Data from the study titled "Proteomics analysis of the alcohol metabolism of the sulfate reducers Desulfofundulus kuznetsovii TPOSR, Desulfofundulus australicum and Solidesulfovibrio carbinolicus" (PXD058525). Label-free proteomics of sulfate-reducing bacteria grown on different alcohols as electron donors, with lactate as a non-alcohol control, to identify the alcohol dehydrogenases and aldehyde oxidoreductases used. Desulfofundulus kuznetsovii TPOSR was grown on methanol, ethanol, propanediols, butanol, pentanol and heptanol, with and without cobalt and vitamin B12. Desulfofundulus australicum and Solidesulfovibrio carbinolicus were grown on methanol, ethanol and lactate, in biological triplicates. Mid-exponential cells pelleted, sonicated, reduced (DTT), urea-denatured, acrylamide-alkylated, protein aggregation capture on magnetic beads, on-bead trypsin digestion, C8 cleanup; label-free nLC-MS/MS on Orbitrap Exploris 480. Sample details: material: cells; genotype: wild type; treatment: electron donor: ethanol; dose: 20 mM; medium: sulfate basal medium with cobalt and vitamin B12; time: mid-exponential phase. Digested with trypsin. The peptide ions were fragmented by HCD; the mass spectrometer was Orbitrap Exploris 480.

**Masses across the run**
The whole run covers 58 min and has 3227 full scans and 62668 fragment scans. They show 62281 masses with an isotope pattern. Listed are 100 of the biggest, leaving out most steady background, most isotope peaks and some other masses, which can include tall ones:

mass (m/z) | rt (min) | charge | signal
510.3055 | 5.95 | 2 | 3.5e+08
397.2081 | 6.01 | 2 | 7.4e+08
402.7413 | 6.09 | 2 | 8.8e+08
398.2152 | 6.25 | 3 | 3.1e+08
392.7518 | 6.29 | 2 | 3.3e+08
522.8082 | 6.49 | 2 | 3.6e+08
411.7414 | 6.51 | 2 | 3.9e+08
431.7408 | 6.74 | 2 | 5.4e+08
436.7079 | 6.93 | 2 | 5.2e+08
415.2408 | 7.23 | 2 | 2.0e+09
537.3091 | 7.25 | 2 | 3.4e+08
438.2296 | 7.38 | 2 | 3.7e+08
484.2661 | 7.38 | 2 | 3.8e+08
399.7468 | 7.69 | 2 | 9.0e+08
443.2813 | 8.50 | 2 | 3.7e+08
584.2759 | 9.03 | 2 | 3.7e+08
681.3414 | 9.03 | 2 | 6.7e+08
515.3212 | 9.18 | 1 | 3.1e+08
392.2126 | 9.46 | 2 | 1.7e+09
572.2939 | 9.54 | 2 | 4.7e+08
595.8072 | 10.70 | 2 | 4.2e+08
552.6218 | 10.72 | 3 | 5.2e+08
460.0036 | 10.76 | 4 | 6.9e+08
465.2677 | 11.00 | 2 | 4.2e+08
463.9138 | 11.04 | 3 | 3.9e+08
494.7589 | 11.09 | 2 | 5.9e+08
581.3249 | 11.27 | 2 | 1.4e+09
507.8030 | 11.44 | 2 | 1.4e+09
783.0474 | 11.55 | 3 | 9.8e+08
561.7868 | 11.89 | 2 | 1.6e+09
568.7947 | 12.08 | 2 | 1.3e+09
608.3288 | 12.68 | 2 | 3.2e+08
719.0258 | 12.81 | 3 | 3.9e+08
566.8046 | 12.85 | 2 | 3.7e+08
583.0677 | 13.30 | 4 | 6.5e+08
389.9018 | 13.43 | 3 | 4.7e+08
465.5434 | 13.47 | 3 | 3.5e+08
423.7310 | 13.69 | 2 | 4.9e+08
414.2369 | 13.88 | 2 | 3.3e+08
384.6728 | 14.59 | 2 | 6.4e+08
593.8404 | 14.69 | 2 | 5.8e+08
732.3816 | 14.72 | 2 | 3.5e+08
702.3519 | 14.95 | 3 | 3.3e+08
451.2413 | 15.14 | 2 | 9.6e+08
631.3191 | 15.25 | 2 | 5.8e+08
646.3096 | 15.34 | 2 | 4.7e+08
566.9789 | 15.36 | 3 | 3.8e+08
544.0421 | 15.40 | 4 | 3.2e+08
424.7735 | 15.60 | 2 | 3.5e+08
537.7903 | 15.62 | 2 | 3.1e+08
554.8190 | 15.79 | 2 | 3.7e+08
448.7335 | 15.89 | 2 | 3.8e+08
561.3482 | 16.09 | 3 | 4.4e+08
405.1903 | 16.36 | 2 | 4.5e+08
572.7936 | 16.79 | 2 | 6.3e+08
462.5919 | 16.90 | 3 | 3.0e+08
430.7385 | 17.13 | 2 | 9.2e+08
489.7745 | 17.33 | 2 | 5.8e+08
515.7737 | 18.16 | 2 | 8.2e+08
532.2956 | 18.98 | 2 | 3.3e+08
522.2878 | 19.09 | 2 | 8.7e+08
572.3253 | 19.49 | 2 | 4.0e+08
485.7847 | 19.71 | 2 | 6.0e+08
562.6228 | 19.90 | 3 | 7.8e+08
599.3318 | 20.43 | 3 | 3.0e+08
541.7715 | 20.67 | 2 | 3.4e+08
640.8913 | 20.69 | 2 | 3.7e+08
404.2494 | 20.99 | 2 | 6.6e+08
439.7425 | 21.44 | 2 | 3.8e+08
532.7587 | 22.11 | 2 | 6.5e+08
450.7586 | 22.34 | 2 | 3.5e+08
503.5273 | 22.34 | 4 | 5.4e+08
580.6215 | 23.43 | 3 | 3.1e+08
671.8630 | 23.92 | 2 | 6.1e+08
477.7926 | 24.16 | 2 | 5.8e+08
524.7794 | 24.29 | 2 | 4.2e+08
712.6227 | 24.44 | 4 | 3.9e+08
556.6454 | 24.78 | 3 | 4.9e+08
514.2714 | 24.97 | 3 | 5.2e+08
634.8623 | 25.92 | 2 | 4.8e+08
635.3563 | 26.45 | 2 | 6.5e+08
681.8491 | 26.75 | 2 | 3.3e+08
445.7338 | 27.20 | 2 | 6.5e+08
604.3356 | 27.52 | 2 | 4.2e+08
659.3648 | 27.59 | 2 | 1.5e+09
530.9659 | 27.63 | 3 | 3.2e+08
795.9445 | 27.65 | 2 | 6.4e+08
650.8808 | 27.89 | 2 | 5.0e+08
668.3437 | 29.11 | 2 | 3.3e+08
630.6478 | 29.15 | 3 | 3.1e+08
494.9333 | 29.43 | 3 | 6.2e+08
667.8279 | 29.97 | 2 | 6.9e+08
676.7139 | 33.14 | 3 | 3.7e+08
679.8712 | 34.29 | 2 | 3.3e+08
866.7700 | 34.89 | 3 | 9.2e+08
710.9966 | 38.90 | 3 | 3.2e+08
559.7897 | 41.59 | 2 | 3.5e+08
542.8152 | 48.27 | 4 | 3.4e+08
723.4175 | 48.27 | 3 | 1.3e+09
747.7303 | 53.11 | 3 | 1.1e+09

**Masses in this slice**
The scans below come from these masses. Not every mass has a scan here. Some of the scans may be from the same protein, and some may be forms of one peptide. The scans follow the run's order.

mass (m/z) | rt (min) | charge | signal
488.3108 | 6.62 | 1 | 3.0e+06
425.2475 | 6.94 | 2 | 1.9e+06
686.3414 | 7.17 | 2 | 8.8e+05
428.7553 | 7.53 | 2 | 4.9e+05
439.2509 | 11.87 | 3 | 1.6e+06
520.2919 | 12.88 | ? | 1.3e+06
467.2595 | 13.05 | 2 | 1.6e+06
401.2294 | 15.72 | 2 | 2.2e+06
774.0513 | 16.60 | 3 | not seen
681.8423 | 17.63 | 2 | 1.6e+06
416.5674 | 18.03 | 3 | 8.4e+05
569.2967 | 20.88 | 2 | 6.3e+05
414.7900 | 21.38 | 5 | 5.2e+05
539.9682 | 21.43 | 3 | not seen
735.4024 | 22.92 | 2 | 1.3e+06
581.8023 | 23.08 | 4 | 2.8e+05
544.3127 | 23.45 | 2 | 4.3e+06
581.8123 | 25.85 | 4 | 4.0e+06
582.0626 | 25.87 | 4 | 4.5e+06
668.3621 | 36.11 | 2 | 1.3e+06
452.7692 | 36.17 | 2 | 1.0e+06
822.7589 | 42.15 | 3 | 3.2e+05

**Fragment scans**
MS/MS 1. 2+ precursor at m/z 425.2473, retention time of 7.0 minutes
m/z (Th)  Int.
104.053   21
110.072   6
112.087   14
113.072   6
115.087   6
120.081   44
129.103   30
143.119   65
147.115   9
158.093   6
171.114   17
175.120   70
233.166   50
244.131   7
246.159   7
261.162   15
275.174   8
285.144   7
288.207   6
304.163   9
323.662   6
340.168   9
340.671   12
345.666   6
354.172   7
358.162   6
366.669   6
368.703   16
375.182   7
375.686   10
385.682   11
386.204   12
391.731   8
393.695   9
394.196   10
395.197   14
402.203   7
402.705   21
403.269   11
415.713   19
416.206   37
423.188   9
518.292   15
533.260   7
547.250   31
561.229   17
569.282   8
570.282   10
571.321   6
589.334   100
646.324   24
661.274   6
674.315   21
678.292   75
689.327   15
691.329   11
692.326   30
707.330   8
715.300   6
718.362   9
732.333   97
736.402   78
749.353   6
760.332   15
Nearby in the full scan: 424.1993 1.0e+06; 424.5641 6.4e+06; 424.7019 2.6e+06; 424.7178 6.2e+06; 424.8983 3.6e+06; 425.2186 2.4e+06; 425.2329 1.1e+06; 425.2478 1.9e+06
Rank 1: IFADKAGK (confident, 99%)
Protein: Glycosyltransferase RgtA/B/C/D-like domain-containing protein (C3Y92_07850, A0A4P6HJ83, Solidesulfovibrio carbinolicus)
Ion assignments:
120.081,imm(F)
129.103,y1-H2O
147.115,y1
233.166,a2
261.162,b2
275.174,y3
368.703,y7²⁺
386.204,ADKA internal
403.269,y4
518.292,y5
571.321,y6-H2O
589.334,y6
736.402,y7

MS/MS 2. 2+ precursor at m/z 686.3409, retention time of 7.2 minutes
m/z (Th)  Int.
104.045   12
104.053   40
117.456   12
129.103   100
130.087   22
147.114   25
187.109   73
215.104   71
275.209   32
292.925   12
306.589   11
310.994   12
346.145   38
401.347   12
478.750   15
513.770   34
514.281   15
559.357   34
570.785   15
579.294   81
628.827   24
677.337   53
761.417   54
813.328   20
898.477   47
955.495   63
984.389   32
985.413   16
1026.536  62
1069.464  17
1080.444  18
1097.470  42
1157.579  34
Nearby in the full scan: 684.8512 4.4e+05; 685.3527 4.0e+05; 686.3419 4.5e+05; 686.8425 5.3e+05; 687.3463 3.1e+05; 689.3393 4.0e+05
Rank 1: DVMAGHSDNGLKK (confident, 99%)
Protein: Glycosyl transferase (C3Y92_18720, A0A4P6HUJ3, Solidesulfovibrio carbinolicus)
Ion assignments:
104.053,imm(M)
129.103,y1-H2O
130.087,y1-NH3
147.114,y1
187.109,a2
215.104,b2
275.209,y2
346.145,b3
513.770,y10²⁺
559.357,y5
570.785,y11-NH3²⁺
579.294,y11²⁺
628.827,y12²⁺
677.337,parent-H2O²⁺
761.417,y7
813.328,b8
898.477,y8
955.495,y9
984.389,b10
1026.536,y10
1080.444,b11-NH3
1097.470,b11
1157.579,y11

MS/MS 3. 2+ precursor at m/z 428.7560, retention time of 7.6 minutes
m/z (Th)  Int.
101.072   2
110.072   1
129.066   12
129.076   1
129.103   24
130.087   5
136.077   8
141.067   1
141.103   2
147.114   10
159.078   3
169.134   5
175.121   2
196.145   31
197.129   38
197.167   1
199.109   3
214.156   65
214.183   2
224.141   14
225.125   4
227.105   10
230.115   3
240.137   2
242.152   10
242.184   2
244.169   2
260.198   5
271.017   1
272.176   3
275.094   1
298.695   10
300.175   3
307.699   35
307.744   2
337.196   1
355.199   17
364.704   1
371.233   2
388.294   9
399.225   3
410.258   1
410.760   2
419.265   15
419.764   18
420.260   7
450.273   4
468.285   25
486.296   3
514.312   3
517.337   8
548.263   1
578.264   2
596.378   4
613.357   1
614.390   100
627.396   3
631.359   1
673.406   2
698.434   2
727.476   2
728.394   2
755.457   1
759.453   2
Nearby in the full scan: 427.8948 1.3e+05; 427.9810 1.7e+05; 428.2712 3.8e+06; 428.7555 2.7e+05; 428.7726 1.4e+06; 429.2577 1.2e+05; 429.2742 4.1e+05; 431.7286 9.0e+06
Rank 1: TGALNRPK (fairly confident, 90%)
Protein: Glycosyltransferase RgtA/B/C/D-like domain-containing protein (C3Y92_07850, A0A4P6HJ83, Solidesulfovibrio carbinolicus)
Ion assignments:
129.103,y1-H2O
130.087,y1-NH3
141.067,b2-H2O
147.114,y1
159.078,b2
230.115,b3
244.169,y2
514.312,y4
627.396,y5
698.434,y6
755.457,y7

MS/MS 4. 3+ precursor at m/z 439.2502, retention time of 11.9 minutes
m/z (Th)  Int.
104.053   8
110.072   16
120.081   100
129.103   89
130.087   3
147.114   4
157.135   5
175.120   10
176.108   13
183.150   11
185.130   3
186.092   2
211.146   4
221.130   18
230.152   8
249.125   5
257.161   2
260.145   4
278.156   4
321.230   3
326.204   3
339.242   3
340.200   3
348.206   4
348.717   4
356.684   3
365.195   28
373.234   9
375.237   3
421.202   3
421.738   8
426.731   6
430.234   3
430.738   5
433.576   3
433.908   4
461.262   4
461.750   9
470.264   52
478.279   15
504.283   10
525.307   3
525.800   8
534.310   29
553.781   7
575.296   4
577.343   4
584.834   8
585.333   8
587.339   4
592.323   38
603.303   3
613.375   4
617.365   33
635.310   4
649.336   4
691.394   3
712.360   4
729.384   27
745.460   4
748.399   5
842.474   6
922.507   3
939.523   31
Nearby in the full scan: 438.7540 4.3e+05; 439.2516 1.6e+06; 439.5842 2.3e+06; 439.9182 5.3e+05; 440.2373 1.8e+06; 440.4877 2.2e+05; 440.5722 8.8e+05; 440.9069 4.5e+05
Rank 1: FTKPIHNGFVR (confident, 99%)
Protein: Glycosyltransferase RgtA/B/C/D-like domain-containing protein (C3Y92_07850, A0A4P6HJ83, Solidesulfovibrio carbinolicus)
Ion assignments:
110.072,imm(H)
120.081,imm(F)
175.120,y1
183.150,PI-CO internal
211.146,PI internal
221.130,a2
230.152,TK internal
249.125,b2
257.161,y2-NH3
339.242,KPI internal
348.206,PIH internal
356.684,y6-NH3²⁺
365.195,y6²⁺
421.738,y7²⁺
433.576,parent-NH3³⁺
433.908,parent-NH3³⁺ iso1
461.750,y8-NH3²⁺
470.264,y8²⁺
478.279,y4
525.800,y9-NH3²⁺
534.310,y9²⁺
575.296,y5-NH3
584.834,y10²⁺
585.333,y10²⁺ iso1
592.323,y5
712.360,y6-NH3
729.384,y6
842.474,y7
939.523,y8

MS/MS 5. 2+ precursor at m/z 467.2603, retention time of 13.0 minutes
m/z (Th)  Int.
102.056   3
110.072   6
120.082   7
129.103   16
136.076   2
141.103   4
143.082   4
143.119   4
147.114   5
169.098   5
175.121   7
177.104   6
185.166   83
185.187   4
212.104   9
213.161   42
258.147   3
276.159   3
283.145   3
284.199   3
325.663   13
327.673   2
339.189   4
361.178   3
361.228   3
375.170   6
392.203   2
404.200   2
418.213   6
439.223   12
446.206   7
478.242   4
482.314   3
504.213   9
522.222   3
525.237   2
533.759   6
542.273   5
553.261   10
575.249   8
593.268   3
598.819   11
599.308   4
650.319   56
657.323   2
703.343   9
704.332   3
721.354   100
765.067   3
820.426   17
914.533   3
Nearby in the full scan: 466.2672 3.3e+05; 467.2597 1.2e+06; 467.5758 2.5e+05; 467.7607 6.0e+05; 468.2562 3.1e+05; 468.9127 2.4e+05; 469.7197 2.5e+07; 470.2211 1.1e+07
Rank 1: LVAPNYEK (confident, 99%)
Protein: Glycosyltransferase RgtA/B/C/D-like domain-containing protein (C3Y92_07850, A0A4P6HJ83, Solidesulfovibrio carbinolicus)
Ion assignments:
102.056,imm(E)
129.103,y1-H2O
136.076,imm(Y)
141.103,AP-CO internal
147.114,y1
169.098,AP internal
185.166,a2
212.104,PN internal
213.161,b2
258.147,y2-H2O
276.159,y2
283.145,APN internal
284.199,b3
325.663,y5²⁺
361.178,y6²⁺
375.170,PNY internal
439.223,y3
446.206,APNY internal
504.213,PNYE internal
553.261,y4
650.319,y5
703.343,y6-H2O
704.332,y6-NH3
721.354,y6
820.426,y7

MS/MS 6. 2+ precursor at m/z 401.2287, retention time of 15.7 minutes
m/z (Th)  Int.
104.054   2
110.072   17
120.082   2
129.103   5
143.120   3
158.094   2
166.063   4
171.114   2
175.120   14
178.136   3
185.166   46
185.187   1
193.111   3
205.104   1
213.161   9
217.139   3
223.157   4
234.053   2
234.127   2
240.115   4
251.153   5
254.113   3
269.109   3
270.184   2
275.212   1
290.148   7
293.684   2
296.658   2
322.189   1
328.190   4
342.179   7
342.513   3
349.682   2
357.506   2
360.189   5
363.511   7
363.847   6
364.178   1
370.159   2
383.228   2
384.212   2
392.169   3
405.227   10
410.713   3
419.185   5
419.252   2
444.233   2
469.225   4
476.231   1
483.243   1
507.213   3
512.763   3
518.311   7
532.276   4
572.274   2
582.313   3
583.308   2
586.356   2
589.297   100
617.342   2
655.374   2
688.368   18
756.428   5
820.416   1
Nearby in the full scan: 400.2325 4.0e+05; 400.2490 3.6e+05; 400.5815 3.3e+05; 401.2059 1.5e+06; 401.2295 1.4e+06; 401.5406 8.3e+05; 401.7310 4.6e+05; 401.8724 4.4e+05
Rank 1: LVGLEDR (confident, 99%)
Protein: High-affinity branched-chain amino acid ABC transporter ATP-binding protein LivG (livG, A0A4P6HQF4, Solidesulfovibrio carbinolicus)
Ion assignments:
143.120,GL-CO internal
158.094,y1-NH3
171.114,GL internal
175.120,y1
185.166,a2
213.161,b2
270.184,b3
290.148,y2
532.276,y4
572.274,y5-NH3
589.297,y5
688.368,y6
Likely co-fragmented peptide: LHMTHIM(+15.99)FR, 3+, precursor 401.21. Ions: b2 251.153, y2 322.189, y3 469.225, b4 483.243, y4 582.313, y6 820.416

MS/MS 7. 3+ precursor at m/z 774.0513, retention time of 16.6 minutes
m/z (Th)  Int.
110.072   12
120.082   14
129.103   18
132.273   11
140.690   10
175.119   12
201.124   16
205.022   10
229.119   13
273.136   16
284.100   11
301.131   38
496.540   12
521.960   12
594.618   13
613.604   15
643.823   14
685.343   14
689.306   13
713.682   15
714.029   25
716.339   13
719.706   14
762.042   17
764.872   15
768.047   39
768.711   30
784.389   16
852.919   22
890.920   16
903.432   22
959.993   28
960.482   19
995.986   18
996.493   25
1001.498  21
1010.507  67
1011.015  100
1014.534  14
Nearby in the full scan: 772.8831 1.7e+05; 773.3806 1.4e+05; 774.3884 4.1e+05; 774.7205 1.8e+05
Rank 1: YHTLTHYDYERPGHVLYR (fairly confident, 90%)
Protein: Glycosyltransferase RgtA/B/C/D-like domain-containing protein (C3Y92_07850, A0A4P6HJ83, Solidesulfovibrio carbinolicus)
Ion assignments:
110.072,imm(H)
175.119,y1
273.136,a2
301.131,b2
768.047,parent-H2O³⁺
784.389,y12²⁺
852.919,y13²⁺
959.993,y15²⁺
1001.498,y16-H2O²⁺
1010.507,y16²⁺
1011.015,y16²⁺ iso1

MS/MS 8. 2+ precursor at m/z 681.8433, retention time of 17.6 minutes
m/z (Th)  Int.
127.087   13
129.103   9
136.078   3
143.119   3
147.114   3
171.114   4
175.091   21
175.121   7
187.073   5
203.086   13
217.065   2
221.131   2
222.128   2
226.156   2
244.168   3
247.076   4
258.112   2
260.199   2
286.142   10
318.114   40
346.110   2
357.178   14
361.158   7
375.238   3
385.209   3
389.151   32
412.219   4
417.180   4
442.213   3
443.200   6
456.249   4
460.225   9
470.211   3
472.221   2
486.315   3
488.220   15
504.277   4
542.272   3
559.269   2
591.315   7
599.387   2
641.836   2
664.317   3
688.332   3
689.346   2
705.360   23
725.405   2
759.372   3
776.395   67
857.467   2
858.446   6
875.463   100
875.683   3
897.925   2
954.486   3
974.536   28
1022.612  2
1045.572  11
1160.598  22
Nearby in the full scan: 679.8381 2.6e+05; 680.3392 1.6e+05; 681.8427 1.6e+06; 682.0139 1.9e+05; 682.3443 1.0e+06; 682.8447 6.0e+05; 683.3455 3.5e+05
Rank 1: AMDAVVANSETVR (confident, 99%)
Protein: Glycosyl transferase (C3Y92_18720, A0A4P6HUJ3, Solidesulfovibrio carbinolicus)
Ion assignments:
143.119,AV-CO internal
171.114,AV internal
175.091,a2
175.121,y1
187.073,DA internal
203.086,b2
247.076,MD internal
286.142,DAV internal
318.114,b3
361.158,a4
375.238,y3
385.209,DAVV internal
389.151,b4
460.225,a5
470.211,b5-H2O
488.220,b5
504.277,y4
591.315,y5
688.332,y6-NH3
705.360,y6
759.372,y7-NH3
776.395,y7
858.446,y8-NH3
875.463,y8
974.536,y9
1045.572,y10
1160.598,y11

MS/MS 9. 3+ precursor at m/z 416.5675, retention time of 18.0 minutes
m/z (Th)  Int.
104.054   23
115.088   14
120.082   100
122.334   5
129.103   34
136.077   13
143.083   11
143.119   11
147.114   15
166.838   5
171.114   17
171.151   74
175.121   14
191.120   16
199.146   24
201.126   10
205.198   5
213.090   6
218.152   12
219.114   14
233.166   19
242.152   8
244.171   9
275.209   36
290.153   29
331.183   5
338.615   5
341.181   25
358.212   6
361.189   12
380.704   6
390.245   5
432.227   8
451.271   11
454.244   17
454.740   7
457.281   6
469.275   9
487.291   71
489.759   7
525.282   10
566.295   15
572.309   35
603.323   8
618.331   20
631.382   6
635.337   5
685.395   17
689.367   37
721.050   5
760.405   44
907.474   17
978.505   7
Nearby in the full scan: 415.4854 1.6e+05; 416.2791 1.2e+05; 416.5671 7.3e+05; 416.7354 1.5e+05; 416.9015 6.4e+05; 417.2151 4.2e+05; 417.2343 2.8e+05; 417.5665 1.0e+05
Rank 1: VVAAFAAMPDKK (confident, 99%)
Protein: Glycosyl transferase (C3Y92_18720, A0A4P6HUJ3, Solidesulfovibrio carbinolicus)
Ion assignments:
104.054,imm(M)
115.088,AA-CO internal
120.082,imm(F)
129.103,y1-H2O
143.083,AA internal
143.119,VA-CO internal
147.114,y1
171.114,VA internal
171.151,a2
191.120,AF-CO internal
199.146,b2
213.090,PD internal
219.114,AF internal
242.152,VAA internal
275.209,y2
290.153,AAF internal
341.181,PDK internal
361.189,AAFA internal
380.704,y7²⁺
454.244,y8²⁺
469.275,y4-H2O
487.291,y4
489.759,y9²⁺
525.282,y10²⁺
566.295,y11-NH3²⁺
618.331,y5
689.367,y6
760.405,y7
907.474,y8
978.505,y9

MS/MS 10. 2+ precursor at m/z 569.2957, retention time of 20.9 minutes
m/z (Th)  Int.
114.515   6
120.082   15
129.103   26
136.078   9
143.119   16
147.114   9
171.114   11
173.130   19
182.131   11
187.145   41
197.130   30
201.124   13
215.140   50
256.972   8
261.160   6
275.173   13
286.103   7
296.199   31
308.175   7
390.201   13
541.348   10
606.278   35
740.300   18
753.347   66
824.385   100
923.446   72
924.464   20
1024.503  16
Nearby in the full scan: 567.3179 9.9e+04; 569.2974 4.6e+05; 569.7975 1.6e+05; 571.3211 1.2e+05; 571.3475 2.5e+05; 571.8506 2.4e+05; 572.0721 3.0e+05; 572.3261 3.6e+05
Rank 1: LTVAFSEDGAK (confident, 99%)
Protein: Glycosyltransferase RgtA/B/C/D-like domain-containing protein (C3Y92_07850, A0A4P6HJ83, Solidesulfovibrio carbinolicus)
Ion assignments:
120.082,imm(F)
129.103,y1-H2O
143.119,VA-CO internal
147.114,y1
171.114,VA internal
187.145,a2
197.130,b2-H2O
201.124,y2-NH3
215.140,b2
275.173,y3
296.199,b3-H2O
390.201,y4
606.278,y6
753.347,y7
824.385,y8
923.446,y9
1024.503,y10

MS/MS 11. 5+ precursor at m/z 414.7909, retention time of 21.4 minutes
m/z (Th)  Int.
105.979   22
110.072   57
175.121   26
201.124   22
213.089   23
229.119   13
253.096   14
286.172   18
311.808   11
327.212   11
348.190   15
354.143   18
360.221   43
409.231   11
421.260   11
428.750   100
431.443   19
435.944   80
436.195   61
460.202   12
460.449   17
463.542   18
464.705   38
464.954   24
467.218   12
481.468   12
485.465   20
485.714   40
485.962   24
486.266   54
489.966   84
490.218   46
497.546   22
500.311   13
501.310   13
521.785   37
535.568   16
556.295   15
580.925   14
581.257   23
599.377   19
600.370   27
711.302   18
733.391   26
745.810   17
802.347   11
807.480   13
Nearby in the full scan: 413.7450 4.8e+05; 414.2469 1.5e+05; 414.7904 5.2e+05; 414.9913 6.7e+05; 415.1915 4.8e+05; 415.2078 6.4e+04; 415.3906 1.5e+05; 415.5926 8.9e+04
Rank 1: not identified

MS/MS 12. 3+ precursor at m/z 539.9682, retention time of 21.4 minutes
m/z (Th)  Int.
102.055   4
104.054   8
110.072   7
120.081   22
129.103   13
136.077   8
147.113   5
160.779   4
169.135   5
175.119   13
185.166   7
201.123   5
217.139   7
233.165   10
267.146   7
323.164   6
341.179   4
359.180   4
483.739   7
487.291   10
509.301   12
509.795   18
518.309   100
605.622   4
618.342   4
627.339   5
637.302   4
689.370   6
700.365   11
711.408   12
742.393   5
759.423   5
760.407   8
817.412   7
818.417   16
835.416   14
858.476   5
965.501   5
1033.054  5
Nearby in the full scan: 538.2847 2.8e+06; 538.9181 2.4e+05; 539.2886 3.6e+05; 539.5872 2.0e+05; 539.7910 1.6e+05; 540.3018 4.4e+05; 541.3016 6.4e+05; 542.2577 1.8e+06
Relative to scan 9, this peptide measures about 370.20 Da heavier. Recurring here: that scan's y1, y4, y6 and y7.
Rank 1: VDRVVAAFAAMPDKK (fairly confident, 90%)
Protein: Glycosyl transferase (C3Y92_18720, A0A4P6HUJ3, Solidesulfovibrio carbinolicus)
Ion assignments:
104.054,imm(M)
120.081,imm(F)
129.103,y1-H2O
147.113,y1
487.291,y4
689.370,y6
711.408,b7
742.393,y7-H2O
760.407,y7
858.476,b8

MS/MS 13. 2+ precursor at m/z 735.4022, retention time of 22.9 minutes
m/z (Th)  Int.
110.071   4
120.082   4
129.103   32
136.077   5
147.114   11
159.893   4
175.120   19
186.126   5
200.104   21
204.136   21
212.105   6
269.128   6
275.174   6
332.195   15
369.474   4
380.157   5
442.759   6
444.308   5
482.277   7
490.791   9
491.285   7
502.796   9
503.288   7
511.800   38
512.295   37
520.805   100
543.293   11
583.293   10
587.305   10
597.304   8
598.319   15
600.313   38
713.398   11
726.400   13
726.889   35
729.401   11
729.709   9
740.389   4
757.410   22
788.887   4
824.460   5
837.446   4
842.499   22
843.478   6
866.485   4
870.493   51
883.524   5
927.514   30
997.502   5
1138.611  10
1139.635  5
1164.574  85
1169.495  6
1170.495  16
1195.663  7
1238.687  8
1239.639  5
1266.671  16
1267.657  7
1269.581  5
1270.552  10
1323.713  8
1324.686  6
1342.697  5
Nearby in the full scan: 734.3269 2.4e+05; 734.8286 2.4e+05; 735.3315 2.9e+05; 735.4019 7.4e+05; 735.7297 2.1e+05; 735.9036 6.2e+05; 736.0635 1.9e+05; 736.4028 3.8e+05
Rank 1: RGEIMGLIGPNGAGK (confident, 99%)
Protein: High-affinity branched-chain amino acid ABC transporter ATP-binding protein LivG (livG, A0A4P6HQF4, Solidesulfovibrio carbinolicus)
Ion assignments:
129.103,y1-H2O
147.114,y1
186.126,y2-H2O
204.136,y2
269.128,GPN internal
275.174,y3
332.195,y4
543.293,y6
583.293,y7-NH3
587.305,b5
598.319,b12²⁺
600.313,y7
713.398,y8
726.400,parent-H2O²⁺
726.889,parent-NH3²⁺
757.410,b7
842.499,a8
866.485,y10-NH3
870.493,b8
927.514,b9
1138.611,b11
1239.639,y13-NH3
1266.671,b13

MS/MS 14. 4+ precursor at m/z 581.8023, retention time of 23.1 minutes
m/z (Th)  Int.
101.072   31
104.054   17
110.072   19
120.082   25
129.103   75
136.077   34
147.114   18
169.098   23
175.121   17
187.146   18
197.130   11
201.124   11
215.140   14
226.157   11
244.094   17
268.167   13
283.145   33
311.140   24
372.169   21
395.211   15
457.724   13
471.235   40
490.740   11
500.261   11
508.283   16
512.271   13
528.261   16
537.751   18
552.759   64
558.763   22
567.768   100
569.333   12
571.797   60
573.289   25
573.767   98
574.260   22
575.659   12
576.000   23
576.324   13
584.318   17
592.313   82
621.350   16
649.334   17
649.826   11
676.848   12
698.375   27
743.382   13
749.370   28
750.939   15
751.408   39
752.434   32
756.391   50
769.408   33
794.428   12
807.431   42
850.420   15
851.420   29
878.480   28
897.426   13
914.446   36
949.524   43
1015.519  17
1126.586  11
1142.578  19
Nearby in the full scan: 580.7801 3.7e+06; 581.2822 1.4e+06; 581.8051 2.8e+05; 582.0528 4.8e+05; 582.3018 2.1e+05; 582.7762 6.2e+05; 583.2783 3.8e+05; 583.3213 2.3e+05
Rank 1: AYHVIQSDLNPAMKPFPMHK (confident, 99%)
Protein: Glycosyltransferase RgtA/B/C/D-like domain-containing protein (C3Y92_07850, A0A4P6HJ83, Solidesulfovibrio carbinolicus)
Ion assignments:
101.072,imm(Q)
104.054,imm(M)
110.072,imm(H)
120.082,imm(F)
129.103,y1-H2O
136.077,imm(Y)
147.114,y1
372.169,b3
395.211,y10³⁺
457.724,b8²⁺
471.235,b4
512.271,y4
584.318,b5
592.313,y10²⁺
649.334,y11²⁺
756.391,y6
897.426,b8-NH3
914.446,b8
1015.519,y8

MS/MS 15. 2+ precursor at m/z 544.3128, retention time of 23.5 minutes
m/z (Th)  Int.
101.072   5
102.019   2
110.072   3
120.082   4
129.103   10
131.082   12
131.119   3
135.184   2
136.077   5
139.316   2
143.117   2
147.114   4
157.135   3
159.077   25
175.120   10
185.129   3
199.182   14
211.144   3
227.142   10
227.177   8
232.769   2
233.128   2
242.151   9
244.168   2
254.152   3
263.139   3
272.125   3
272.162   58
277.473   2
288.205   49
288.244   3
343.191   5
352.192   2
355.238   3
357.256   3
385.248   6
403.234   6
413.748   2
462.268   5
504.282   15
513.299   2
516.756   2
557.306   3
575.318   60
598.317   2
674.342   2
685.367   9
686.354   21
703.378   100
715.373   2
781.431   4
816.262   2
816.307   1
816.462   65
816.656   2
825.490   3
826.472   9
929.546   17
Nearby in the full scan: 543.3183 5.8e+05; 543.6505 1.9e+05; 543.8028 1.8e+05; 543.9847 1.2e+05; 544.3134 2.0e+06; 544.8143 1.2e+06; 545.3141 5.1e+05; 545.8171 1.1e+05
Rank 1: SALLQATDLR (confident, 99%)
Protein: High-affinity branched-chain amino acid ABC transporter ATP-binding protein LivG (livG, A0A4P6HQF4, Solidesulfovibrio carbinolicus)
Ion assignments:
101.072,imm(Q)
131.082,a2
157.135,AL-CO internal
159.077,b2
175.120,y1
185.129,AL internal
199.182,LL-CO internal
227.177,LL internal
242.151,LQ internal
244.168,a3
254.152,b3-H2O
272.162,b3
288.205,y2
352.192,y6²⁺
355.238,LLQ internal
385.248,b4
403.234,y3
504.282,y4
557.306,y5-H2O
575.318,y5
685.367,y6-H2O
686.354,y6-NH3
703.378,y6
816.462,y7
929.546,y8

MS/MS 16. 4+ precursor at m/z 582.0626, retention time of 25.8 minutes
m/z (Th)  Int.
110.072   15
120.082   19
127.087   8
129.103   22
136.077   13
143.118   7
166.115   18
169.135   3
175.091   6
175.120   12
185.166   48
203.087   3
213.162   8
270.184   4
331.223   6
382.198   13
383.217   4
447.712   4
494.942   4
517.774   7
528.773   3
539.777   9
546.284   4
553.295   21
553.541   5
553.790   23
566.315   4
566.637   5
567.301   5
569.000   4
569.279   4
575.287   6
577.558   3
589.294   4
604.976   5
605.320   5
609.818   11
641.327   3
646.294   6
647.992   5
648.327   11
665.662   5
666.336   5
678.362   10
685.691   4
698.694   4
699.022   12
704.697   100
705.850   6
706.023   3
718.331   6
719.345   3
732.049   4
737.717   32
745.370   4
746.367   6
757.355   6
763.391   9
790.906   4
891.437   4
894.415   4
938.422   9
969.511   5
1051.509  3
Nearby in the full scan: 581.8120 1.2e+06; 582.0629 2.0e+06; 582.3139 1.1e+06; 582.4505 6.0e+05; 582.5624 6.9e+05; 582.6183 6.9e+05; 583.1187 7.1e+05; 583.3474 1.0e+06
Rank 1: LVGLEDRADHLAASLPYGDRR isolated at M+1 (confident, 99%)
Protein: High-affinity branched-chain amino acid ABC transporter ATP-binding protein LivG (livG, A0A4P6HQF4, Solidesulfovibrio carbinolicus)
Ion assignments:
110.072,imm(H)
136.077,imm(Y)
166.115,y2²⁺
175.120,y1
185.166,a2
213.162,b2
270.184,b3
331.223,y2
382.198,y6²⁺
383.217,b7-H2O²⁺
517.774,y9²⁺
528.773,y19⁴⁺
553.295,y10²⁺
553.541,y20⁴⁺
553.790,b10²⁺
566.637,y15³⁺
577.558,parent-NH3⁴⁺
604.976,y16³⁺
647.992,y17³⁺
648.327,y5-H2O
666.336,y5
678.362,y12²⁺
685.691,y18³⁺
704.697,y19³⁺
737.717,y20³⁺
746.367,y6-NH3
763.391,y6
969.511,b9

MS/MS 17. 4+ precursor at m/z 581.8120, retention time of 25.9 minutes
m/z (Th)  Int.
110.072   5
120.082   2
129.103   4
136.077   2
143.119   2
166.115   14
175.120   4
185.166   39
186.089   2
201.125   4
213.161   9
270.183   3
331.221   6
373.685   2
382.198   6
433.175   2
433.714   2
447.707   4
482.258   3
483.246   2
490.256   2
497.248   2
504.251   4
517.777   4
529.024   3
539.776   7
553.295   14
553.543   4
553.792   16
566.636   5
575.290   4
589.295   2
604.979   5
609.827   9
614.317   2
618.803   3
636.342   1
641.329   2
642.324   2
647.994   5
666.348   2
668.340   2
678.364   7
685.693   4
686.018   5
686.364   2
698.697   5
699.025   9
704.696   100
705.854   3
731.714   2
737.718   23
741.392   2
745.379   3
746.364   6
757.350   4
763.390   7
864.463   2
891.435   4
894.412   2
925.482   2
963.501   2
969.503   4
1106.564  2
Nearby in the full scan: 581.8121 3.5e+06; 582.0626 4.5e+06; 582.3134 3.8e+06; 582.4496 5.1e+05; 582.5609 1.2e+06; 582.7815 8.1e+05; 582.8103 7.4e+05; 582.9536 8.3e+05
Against scan 6, this peptide measures about 1522.78 Da heavier. Shared peaks include scan 6's b2, b3 and y1.
Rank 1: LVGLEDRADHLAASLPYGDRR (confident, 99%)
Protein: High-affinity branched-chain amino acid ABC transporter ATP-binding protein LivG (livG, A0A4P6HQF4, Solidesulfovibrio carbinolicus)
Ion assignments:
110.072,imm(H)
136.077,imm(Y)
166.115,y2²⁺
175.120,y1
185.166,a2
201.125,SL internal
213.161,b2
270.183,b3
331.221,y2
373.685,y6-NH3²⁺
382.198,y6²⁺
433.175,PYGD internal
482.258,y8²⁺
517.777,y9²⁺
553.295,y10²⁺
553.543,y20⁴⁺
553.792,b10²⁺
566.636,y15³⁺
604.979,y16³⁺
647.994,y17³⁺
678.364,y12²⁺
685.693,y18³⁺
704.696,y19³⁺
737.718,y20³⁺
745.379,y6-H2O
746.364,y6-NH3
763.390,y6
963.501,y8
969.503,b9
1106.564,b10

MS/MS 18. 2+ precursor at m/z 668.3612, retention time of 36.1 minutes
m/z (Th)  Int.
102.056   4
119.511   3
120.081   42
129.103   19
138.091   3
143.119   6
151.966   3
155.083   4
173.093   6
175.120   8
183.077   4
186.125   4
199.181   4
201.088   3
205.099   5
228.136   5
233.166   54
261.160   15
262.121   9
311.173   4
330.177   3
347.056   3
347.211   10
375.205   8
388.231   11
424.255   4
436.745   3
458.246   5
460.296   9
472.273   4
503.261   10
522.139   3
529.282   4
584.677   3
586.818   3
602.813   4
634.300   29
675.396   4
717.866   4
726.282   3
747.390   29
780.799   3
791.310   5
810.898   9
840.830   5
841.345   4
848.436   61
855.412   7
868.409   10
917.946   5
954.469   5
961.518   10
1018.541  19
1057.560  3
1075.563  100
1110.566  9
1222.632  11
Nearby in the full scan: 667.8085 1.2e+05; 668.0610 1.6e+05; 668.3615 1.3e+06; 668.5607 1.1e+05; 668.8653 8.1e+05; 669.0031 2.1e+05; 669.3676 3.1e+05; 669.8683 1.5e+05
Rank 1: LFGGLTLMDNVR (confident, 99%)
Protein: High-affinity branched-chain amino acid ABC transporter ATP-binding protein LivG (livG, A0A4P6HQF4, Solidesulfovibrio carbinolicus)
Ion assignments:
120.081,imm(F)
175.120,y1
205.099,FG internal
228.136,GGL internal
233.166,a2
261.160,b2
262.121,FGG internal
347.211,a4
375.205,b4
388.231,y3
503.261,y4
529.282,y10-H2O²⁺
602.813,y11-H2O²⁺
634.300,y5
747.390,y6
848.436,y7
961.518,y8
1018.541,y9
1057.560,y10-H2O
1075.563,y10
1222.632,y11

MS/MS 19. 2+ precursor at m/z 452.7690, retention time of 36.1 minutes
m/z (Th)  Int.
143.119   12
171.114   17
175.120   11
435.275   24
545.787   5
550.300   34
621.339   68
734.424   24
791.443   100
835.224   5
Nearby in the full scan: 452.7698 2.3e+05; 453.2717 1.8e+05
Rank 1: LGLADFIR (confident, 99%)
Protein: High-affinity branched-chain amino acid ABC transporter ATP-binding protein LivG (livG, A0A4P6HQF4, Solidesulfovibrio carbinolicus)
Ion assignments:
143.119,a2
171.114,b2
175.120,y1
435.275,y3
550.300,y4
621.339,y5
734.424,y6
791.443,y7

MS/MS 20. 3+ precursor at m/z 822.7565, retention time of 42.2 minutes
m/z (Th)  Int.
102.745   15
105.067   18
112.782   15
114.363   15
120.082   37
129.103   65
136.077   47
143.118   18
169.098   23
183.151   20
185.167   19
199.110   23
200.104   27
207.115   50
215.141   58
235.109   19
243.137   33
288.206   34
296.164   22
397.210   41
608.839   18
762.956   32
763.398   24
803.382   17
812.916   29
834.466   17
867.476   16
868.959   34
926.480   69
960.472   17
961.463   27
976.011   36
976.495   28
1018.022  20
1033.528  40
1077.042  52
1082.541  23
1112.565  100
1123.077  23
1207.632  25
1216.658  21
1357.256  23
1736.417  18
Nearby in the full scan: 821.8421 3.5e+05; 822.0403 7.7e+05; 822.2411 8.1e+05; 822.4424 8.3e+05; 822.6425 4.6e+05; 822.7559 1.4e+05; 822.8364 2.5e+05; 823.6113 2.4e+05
Rank 1: EIASDVDLVNTTMQDLGGLYRR (fairly confident, 90%)
Protein: GDSL family lipase (C3Y92_17270, A0A4P6HNQ9, Solidesulfovibrio carbinolicus)
Ion assignments:
136.077,imm(Y)
215.141,a2
243.137,b2
296.164,b3-H2O
868.959,y15²⁺
926.480,y16²⁺
976.011,y17²⁺
1033.528,y18²⁺
1077.042,y19²⁺
1112.565,y20²⁺

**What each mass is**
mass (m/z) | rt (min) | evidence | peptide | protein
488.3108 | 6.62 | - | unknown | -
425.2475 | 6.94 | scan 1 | IFADKAGK | Glycosyltransferase RgtA/B/C/D-like domain-containing protein (A0A4P6HJ83)
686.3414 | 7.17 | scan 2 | DVMAGHSDNGLKK | Glycosyl transferase (A0A4P6HUJ3)
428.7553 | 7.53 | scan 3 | TGALNRPK | Glycosyltransferase RgtA/B/C/D-like domain-containing protein (A0A4P6HJ83)
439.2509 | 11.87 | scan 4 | FTKPIHNGFVR | Glycosyltransferase RgtA/B/C/D-like domain-containing protein (A0A4P6HJ83)
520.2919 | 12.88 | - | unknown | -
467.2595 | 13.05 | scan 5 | LVAPNYEK | Glycosyltransferase RgtA/B/C/D-like domain-containing protein (A0A4P6HJ83)
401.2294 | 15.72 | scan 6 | LVGLEDR | livG
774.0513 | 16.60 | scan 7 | YHTLTHYDYERPGHVLYR | Glycosyltransferase RgtA/B/C/D-like domain-containing protein (A0A4P6HJ83)
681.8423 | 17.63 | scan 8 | AMDAVVANSETVR | Glycosyl transferase (A0A4P6HUJ3)
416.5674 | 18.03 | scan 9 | VVAAFAAMPDKK | Glycosyl transferase (A0A4P6HUJ3)
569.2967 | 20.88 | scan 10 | LTVAFSEDGAK | Glycosyltransferase RgtA/B/C/D-like domain-containing protein (A0A4P6HJ83)
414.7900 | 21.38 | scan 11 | unknown | -
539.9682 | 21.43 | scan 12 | VDRVVAAFAAMPDKK | Glycosyl transferase (A0A4P6HUJ3)
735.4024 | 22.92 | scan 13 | RGEIMGLIGPNGAGK | livG
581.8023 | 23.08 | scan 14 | AYHVIQSDLNPAMKPFPMHK | Glycosyltransferase RgtA/B/C/D-like domain-containing protein (A0A4P6HJ83)
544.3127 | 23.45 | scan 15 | SALLQATDLR | livG
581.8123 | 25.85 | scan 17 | LVGLEDRADHLAASLPYGDRR | livG
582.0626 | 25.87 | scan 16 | LVGLEDRADHLAASLPYGDRR isolated at M+1 | livG
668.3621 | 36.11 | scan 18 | LFGGLTLMDNVR | livG
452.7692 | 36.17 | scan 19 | LGLADFIR | livG
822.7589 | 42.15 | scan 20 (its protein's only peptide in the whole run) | EIASDVDLVNTTMQDLGGLYRR | GDSL family lipase (A0A4P6HNQ9) (rests on one peptide)

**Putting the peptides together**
- Scans 1, 3, 4, 5, 7, 10 and 14: 7 peptides of Glycosyltransferase RgtA/B/C/D-like domain-containing protein (C3Y92_07850, A0A4P6HJ83, Solidesulfovibrio carbinolicus). These scans cover residues 461-480, 537-554, 615-622, 788-795, 887-894, 897-907 and 935-945 of its 1015 residues.
- Scans 2, 8, 9 and 12: 4 peptides of Glycosyl transferase (C3Y92_18720, A0A4P6HUJ3, Solidesulfovibrio carbinolicus). These scans cover residues 154-166, 210-224 and 362-374 of its 374 residues.
- Scans 6, 13, 15, 16, 17, 18 and 19: 6 peptides of High-affinity branched-chain amino acid ABC transporter ATP-binding protein LivG (livG, A0A4P6HQF4, Solidesulfovibrio carbinolicus). These scans cover residues 2-11, 29-43, 90-101, 139-159 and 189-196 of its 259 residues.